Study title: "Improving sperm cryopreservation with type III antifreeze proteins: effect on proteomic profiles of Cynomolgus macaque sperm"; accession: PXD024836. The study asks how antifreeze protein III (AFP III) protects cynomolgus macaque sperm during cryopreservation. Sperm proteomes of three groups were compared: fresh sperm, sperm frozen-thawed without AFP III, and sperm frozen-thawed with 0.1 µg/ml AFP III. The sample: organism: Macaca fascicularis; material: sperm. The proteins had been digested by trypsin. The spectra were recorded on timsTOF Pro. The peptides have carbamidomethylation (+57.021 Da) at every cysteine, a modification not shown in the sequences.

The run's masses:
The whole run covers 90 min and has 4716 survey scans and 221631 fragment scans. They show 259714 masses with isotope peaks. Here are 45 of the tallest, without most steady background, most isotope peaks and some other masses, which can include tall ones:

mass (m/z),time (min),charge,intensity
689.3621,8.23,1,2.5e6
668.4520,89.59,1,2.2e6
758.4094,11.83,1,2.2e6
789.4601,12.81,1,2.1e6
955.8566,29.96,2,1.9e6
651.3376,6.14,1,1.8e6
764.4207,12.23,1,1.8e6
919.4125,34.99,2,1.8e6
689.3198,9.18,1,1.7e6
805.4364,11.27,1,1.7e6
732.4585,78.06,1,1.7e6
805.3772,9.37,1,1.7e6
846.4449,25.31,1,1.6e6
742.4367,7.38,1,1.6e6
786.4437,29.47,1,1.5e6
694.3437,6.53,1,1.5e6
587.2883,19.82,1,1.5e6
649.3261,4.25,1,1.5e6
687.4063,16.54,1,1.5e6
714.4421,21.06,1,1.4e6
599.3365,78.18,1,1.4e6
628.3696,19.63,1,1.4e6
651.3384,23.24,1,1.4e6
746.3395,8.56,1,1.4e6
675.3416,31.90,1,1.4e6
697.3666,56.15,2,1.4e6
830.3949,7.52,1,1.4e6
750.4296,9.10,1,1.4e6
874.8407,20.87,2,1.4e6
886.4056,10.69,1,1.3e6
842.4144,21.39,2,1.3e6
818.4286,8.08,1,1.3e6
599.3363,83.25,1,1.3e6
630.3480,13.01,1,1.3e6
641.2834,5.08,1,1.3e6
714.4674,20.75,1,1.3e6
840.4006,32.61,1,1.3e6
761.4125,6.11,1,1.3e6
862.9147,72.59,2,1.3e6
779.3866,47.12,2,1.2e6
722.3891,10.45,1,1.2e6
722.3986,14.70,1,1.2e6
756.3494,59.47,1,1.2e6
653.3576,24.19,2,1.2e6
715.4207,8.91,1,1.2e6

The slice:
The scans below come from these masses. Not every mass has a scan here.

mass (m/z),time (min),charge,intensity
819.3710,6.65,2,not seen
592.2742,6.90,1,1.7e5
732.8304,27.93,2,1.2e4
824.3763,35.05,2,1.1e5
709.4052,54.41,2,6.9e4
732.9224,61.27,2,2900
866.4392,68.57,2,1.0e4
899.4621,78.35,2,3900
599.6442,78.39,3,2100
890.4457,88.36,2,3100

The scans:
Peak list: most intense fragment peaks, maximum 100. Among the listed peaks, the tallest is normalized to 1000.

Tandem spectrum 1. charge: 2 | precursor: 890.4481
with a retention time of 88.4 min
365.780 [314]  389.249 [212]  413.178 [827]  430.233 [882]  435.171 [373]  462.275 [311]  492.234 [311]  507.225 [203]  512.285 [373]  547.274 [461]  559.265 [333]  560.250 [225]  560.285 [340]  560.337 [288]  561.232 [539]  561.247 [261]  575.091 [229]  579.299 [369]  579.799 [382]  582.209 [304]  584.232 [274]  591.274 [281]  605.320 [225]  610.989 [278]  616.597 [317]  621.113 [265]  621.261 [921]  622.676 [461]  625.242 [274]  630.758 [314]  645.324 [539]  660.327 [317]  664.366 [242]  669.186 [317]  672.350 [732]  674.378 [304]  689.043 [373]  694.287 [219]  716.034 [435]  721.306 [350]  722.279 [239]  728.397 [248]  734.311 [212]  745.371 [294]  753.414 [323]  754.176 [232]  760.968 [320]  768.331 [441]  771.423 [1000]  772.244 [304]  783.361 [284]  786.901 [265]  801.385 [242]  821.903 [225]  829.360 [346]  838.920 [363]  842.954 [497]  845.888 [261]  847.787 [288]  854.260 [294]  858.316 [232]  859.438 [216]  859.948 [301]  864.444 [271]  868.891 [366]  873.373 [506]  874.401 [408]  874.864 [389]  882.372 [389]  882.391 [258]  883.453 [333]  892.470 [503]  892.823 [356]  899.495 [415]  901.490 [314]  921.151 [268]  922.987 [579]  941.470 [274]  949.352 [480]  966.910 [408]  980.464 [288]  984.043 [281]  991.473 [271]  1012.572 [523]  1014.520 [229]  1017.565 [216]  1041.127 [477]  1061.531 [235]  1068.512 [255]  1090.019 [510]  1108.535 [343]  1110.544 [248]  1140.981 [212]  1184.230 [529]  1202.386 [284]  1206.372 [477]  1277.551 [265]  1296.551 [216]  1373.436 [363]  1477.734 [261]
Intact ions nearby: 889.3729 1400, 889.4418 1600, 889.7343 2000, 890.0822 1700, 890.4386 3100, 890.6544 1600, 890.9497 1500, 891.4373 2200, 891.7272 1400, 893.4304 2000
Likeliest peptide: (pyro)-QPPWEFLQVLEPGTR, probability 0.99
Explained peaks: 430.233 (y4) | 492.234 (b4) | 621.261 (b5) | 672.350 (y6) | 753.414 (y7-18) | 768.331 (b6) | 771.423 (y7) | 899.495 (y8) | 991.473 (b8-18) | 1012.572 (y9) | 1108.535 (b9)

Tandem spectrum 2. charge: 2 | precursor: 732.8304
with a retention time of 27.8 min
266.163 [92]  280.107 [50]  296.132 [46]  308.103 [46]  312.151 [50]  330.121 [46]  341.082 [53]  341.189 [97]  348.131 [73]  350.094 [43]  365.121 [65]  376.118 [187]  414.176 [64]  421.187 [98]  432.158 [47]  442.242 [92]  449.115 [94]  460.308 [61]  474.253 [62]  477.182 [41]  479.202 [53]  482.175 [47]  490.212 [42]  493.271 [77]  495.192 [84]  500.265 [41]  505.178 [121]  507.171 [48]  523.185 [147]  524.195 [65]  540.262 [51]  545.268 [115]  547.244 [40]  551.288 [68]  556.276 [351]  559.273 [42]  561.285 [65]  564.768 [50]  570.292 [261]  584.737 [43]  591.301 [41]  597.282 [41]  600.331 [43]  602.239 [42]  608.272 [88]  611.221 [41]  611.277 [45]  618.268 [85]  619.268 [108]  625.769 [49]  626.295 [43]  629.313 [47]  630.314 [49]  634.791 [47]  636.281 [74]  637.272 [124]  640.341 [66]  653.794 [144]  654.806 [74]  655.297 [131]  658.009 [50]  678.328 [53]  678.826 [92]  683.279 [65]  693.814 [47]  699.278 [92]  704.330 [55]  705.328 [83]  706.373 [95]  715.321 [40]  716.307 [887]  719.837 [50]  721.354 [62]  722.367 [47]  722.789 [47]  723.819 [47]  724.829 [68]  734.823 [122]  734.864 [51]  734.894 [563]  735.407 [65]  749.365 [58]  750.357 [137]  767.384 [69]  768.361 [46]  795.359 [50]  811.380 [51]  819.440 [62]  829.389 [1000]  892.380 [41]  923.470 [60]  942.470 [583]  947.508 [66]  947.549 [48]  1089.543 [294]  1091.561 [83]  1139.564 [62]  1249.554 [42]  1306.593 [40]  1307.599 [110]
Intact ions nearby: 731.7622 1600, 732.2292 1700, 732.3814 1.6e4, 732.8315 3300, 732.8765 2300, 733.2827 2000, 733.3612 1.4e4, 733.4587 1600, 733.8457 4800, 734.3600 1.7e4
Likeliest peptide: GTGCFLLCNTGHK, probability 0.99
Explained peaks: 296.132 (internal TGH) | 341.189 (y3) | 348.131 (a4) | 376.118 (b4) | 421.187 (internal CFL) | 442.242 (y4) | 505.178 (b5-18) | 523.185 (b5) | 545.268 (y9^2) | 556.276 (y5) | 618.268 (b6-18) | 636.281 (b6) | 653.794 (y11^2) | 699.278 (y6-17) | 704.330 (y12^2) | 716.307 (y6) | 723.819 (precursor-18^2) | 749.365 (b7) | 811.380 (y7-18) | 829.389 (y7) | 942.470 (y8) | 1089.543 (y9) | 1249.554 (y10) | 1306.593 (y11)

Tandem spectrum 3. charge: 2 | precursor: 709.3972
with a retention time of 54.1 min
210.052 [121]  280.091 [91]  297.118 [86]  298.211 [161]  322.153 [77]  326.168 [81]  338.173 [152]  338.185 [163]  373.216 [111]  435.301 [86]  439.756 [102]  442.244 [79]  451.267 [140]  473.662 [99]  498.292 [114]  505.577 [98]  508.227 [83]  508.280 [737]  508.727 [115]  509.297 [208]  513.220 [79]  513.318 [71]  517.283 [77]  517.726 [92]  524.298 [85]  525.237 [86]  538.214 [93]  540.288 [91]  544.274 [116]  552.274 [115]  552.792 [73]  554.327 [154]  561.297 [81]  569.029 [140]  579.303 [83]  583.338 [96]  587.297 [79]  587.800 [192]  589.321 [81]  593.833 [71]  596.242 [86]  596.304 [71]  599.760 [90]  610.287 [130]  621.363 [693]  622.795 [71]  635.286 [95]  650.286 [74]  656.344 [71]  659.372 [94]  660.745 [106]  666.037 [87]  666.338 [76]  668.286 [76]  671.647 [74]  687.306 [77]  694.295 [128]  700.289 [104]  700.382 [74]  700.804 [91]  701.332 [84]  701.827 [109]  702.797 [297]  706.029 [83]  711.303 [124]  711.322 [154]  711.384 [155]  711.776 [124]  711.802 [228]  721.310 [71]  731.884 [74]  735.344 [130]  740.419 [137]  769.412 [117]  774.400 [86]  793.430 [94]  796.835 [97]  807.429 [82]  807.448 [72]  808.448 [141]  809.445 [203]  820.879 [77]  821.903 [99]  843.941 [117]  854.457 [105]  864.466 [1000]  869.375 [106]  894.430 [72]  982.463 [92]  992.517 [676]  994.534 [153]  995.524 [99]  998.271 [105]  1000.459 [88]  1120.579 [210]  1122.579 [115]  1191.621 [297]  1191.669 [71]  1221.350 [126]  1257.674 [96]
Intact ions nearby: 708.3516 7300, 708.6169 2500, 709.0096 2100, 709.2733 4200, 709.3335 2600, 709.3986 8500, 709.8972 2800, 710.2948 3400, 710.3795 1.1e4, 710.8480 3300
Likeliest peptide: ILAQQGWLGLYR, probability 0.99
Explained peaks: 298.211 (b3) | 338.185 (y2) | 451.267 (y3) | 508.280 (y4) | 552.274 (y9-17^2) | 554.327 (b5) | 587.800 (y10-17^2) | 596.304 (y10^2) | 621.363 (y5) | 700.382 (precursor-18^2) | 807.448 (y6) | 864.466 (y7) | 992.517 (y8) | 1120.579 (y9) | 1191.621 (y10)

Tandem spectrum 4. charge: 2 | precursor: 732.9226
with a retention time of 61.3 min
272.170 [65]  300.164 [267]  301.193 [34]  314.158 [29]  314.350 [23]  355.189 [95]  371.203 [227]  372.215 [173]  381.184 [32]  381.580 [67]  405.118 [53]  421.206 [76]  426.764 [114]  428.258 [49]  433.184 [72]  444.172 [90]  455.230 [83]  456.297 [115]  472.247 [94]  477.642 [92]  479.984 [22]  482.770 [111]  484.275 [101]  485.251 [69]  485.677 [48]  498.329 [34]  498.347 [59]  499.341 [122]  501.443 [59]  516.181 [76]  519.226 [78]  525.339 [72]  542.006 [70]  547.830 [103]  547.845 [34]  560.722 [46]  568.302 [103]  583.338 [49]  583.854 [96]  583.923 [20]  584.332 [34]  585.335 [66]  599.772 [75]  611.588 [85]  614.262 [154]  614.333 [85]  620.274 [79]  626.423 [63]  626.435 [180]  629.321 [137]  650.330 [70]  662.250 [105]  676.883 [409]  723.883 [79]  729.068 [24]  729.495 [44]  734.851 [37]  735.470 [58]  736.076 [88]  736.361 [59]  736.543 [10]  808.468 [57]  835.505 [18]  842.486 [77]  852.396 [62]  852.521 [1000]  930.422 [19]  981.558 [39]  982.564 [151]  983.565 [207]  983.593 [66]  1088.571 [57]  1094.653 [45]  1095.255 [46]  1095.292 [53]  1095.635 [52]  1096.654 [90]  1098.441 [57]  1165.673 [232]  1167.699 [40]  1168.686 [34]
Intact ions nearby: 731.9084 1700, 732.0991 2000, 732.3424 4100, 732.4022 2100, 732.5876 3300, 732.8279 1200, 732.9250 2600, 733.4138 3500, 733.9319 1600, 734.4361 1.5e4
Likeliest peptide: LWALEPEKPLLR, probability 0.99
Explained peaks: 272.170 (a2) | 300.164 (b2) | 371.203 (b3) | 426.764 (y7^2) | 482.770 (y8-17^2) | 484.275 (b8^2) | 498.347 (y4) | 547.830 (y9^2) | 583.338 (y10^2) | 626.435 (y5) | 835.505 (y7-17) | 852.521 (y7) | 981.558 (y8) | 1094.653 (y9) | 1165.673 (y10)

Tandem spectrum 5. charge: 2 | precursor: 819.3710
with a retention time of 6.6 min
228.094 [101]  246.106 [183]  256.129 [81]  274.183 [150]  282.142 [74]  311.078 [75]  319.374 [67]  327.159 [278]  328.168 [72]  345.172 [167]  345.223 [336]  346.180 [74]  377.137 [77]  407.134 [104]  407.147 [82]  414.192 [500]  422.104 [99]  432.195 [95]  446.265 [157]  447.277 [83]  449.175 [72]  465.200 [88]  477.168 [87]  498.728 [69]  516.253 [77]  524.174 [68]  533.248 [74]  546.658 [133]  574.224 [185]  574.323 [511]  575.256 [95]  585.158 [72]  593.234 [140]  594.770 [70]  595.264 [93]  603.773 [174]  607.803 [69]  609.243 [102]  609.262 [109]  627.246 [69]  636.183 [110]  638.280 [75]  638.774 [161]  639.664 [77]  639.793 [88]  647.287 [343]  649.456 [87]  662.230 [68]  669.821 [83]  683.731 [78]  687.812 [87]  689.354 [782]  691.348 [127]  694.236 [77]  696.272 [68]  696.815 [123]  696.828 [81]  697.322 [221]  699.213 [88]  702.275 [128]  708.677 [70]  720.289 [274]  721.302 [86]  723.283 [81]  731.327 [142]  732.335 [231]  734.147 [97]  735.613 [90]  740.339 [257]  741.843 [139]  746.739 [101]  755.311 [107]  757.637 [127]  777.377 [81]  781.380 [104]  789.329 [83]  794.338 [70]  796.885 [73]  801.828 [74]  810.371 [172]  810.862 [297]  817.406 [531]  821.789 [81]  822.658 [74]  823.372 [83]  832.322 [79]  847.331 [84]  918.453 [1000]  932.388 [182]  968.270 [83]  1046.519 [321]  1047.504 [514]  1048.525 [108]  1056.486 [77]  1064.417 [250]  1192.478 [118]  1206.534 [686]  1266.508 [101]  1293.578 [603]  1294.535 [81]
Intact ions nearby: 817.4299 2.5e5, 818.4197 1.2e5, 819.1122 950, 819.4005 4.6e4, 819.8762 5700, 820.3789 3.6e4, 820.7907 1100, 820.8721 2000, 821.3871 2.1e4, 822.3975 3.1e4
Likeliest peptide: SASVSCQTQDQTAVR, probability 0.99
Explained peaks: 228.094 (b3-18) | 246.106 (b3) | 274.183 (y2) | 327.159 (b4-18) | 345.172 (b4) | 345.223 (y3) | 414.192 (b5-18) | 446.265 (y4) | 477.168 (internal SCQT) | 574.224 (b6-18) | 574.323 (y5) | 594.770 (y10-18^2) | 595.264 (y10-17^2) | 603.773 (y10^2) | 638.280 (y11-18^2) | 638.774 (y11-17^2) | 647.287 (y11^2) | 687.812 (y12-18^2) | 689.354 (y6) | 696.828 (y12^2) | 702.275 (b7-18) | 720.289 (b7) | 731.327 (y13-18^2) | 740.339 (y13^2) | 810.371 (precursor-18^2) | 810.862 (precursor-17^2) | 817.406 (y7) | 918.453 (y8) | 1046.519 (y9) | 1064.417 (b10) | 1192.478 (b11) | 1206.534 (y10) | 1293.578 (y11)

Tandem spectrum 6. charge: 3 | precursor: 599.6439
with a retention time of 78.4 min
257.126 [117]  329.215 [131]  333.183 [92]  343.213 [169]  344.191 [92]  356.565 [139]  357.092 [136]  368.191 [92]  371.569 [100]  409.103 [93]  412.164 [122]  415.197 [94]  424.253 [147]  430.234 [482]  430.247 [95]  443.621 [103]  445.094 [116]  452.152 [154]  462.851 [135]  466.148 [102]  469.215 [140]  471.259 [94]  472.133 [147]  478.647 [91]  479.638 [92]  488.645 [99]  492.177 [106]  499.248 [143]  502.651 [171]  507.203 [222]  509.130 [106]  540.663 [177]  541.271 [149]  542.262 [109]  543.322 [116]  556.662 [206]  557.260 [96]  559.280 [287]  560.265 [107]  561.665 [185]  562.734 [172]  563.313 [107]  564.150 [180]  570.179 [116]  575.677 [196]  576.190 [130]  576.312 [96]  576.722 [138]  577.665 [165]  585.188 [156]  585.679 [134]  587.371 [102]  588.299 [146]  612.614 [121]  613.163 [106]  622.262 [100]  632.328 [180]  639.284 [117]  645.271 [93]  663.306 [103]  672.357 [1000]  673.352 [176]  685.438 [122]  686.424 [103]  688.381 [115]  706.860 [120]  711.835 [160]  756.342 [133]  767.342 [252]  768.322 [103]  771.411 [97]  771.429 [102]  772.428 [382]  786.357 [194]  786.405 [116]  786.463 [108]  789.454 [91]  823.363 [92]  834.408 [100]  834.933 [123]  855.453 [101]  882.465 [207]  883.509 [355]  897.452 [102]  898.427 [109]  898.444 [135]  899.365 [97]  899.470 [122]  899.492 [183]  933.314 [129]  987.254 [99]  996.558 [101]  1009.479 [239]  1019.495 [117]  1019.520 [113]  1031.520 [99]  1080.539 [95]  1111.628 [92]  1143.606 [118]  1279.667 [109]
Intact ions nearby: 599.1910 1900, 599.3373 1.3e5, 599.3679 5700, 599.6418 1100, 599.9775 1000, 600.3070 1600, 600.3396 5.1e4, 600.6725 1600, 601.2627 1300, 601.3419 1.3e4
Compared with scan 1, the neutral mass is about 17.03 Da heavier. Shared peaks include that scan's y6, y7 and y8.
Likeliest peptide: QPPWEFLQVLEPGTR, probability 0.99
Explained peaks: 333.183 (y3) | 430.247 (y4) | 541.271 (y5-18) | 542.262 (y5-17) | 559.280 (y5) | 672.357 (y6) | 767.342 (b6-18) | 768.322 (b6-17) | 771.429 (y7) | 786.405 (y13^2) | 834.933 (y14^2) | 882.465 (y8-17) | 898.444 (b7) | 899.492 (y8) | 1009.479 (b8-17)

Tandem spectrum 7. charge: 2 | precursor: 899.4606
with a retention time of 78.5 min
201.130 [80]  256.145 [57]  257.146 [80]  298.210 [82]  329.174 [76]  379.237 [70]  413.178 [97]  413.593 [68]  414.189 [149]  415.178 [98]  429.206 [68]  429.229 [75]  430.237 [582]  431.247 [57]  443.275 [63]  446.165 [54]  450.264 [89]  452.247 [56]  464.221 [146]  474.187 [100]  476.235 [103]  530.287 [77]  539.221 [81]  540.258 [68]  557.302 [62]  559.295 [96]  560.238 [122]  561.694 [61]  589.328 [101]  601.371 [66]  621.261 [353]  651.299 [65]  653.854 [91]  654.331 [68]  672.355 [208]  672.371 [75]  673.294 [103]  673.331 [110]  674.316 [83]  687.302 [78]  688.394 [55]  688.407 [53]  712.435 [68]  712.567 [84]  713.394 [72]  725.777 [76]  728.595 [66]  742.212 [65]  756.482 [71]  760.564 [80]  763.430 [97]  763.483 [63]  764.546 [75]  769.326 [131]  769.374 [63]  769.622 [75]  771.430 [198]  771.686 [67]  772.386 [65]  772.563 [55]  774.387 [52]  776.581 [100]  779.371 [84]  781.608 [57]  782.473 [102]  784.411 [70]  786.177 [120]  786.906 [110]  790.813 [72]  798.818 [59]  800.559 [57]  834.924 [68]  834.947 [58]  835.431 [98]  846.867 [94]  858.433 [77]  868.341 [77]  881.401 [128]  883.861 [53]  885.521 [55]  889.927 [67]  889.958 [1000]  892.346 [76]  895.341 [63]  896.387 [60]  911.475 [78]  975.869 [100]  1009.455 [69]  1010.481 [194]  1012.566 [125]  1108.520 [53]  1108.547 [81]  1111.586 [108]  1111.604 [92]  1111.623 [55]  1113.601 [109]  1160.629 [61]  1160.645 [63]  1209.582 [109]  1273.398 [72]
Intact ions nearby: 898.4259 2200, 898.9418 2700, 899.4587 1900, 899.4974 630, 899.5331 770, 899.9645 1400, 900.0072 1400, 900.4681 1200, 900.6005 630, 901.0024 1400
Likeliest peptide: QPPWEFLQVLEPGTR picked at isotope +1, probability 0.70; else none of these, probability 0.30
Explained peaks: 413.178 (internal PWE) | 430.237 (y4) | 621.261 (b5-17) | 672.371 (y6) | 673.331 (internal PWEFL) | 771.430 (y7) | 834.947 (y14^2) | 881.401 (b7-17) | 889.958 (precursor-18^2) | 1009.455 (b8-17) | 1012.566 (y9) | 1108.547 (b9-17)

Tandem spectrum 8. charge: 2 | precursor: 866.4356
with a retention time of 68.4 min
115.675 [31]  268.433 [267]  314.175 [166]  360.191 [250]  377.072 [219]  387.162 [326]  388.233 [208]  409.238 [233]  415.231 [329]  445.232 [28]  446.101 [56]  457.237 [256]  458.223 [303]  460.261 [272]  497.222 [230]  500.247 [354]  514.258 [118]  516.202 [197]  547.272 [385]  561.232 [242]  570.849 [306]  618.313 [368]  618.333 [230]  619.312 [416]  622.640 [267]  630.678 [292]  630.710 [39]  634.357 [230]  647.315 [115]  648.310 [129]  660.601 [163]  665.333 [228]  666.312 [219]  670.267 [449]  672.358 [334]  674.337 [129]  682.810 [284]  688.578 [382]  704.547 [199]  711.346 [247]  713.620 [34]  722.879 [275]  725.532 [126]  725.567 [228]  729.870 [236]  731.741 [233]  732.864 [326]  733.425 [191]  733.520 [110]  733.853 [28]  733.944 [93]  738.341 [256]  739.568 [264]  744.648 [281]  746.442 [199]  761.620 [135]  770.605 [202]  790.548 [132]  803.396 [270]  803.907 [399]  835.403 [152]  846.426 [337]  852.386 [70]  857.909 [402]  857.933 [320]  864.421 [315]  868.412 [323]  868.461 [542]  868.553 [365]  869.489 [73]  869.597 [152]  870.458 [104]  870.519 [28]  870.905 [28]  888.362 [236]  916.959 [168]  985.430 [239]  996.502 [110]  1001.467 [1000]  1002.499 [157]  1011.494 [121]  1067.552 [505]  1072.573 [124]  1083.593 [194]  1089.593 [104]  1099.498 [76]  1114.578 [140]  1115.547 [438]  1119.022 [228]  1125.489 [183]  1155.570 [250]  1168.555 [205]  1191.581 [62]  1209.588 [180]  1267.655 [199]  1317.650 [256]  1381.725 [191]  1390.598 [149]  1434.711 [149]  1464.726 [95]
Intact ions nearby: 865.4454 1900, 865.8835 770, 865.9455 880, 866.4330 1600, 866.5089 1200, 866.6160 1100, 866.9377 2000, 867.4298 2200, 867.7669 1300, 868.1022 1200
Likeliest peptide: PGLFSYAQHIASIDGR, probability 0.99
Explained peaks: 415.231 (b4) | 460.261 (y4) | 618.313 (y6) | 647.315 (b6-18) | 665.333 (b6) | 732.864 (y13^2) | 846.426 (b8-18) | 857.933 (precursor-17^2) | 864.421 (b8) | 868.461 (y8) | 996.502 (y9) | 1001.467 (b9) | 1067.552 (y10) | 1114.578 (b10) | 1317.650 (y12) | 1464.726 (y13)

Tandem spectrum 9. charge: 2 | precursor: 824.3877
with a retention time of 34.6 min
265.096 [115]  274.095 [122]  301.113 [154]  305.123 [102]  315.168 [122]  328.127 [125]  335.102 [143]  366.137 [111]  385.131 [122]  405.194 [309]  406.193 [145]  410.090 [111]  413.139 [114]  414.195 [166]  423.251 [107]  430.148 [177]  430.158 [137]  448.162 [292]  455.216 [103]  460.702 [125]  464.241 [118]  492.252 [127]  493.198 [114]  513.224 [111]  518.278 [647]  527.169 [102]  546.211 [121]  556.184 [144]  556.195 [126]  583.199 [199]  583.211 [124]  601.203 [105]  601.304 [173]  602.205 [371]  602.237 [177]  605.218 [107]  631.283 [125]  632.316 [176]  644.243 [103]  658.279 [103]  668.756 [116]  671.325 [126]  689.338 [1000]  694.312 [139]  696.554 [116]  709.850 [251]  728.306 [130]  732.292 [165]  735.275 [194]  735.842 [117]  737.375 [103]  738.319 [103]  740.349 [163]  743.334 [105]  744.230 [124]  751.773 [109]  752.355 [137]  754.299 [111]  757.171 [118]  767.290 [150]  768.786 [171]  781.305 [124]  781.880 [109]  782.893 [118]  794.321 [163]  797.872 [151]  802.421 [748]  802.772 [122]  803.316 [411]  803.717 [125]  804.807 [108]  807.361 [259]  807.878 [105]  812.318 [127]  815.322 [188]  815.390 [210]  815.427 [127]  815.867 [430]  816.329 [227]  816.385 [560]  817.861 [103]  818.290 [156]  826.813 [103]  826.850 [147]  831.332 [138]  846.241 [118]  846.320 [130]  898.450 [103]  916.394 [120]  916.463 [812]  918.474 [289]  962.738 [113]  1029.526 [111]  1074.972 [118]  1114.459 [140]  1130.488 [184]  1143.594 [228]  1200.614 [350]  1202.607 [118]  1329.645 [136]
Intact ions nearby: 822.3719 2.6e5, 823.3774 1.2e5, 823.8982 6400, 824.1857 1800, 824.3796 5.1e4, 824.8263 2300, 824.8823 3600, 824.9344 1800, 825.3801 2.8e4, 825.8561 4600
Likeliest peptide: GSSSEGNLNLGNLEEK, probability 0.99
Explained peaks: 301.113 (b4-18) | 405.194 (y3) | 414.195 (internal EGNL) | 430.158 (b5-18) | 448.162 (b5) | 518.278 (y4) | 601.203 (b7-18) | 602.205 (b7-17) | 632.316 (y5) | 671.325 (y6-18) | 689.338 (y6) | 752.355 (y14^2) | 802.421 (y7) | 815.390 (precursor-18^2) | 815.867 (precursor-17^2) | 898.450 (y8-18) | 916.463 (y8) | 1130.488 (b12) | 1143.594 (y10) | 1200.614 (y11) | 1329.645 (y12)

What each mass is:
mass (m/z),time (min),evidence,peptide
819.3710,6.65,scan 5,SASVSCQTQDQTAVR
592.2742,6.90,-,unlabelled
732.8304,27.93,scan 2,GTGCFLLCNTGHK
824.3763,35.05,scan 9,GSSSEGNLNLGNLEEK
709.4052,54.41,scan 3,ILAQQGWLGLYR
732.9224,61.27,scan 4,LWALEPEKPLLR
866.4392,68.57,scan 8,PGLFSYAQHIASIDGR
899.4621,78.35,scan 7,QPPWEFLQVLEPGTR picked at isotope +1 (uncertain)
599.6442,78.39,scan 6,QPPWEFLQVLEPGTR
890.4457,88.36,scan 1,(pyro)-QPPWEFLQVLEPGTR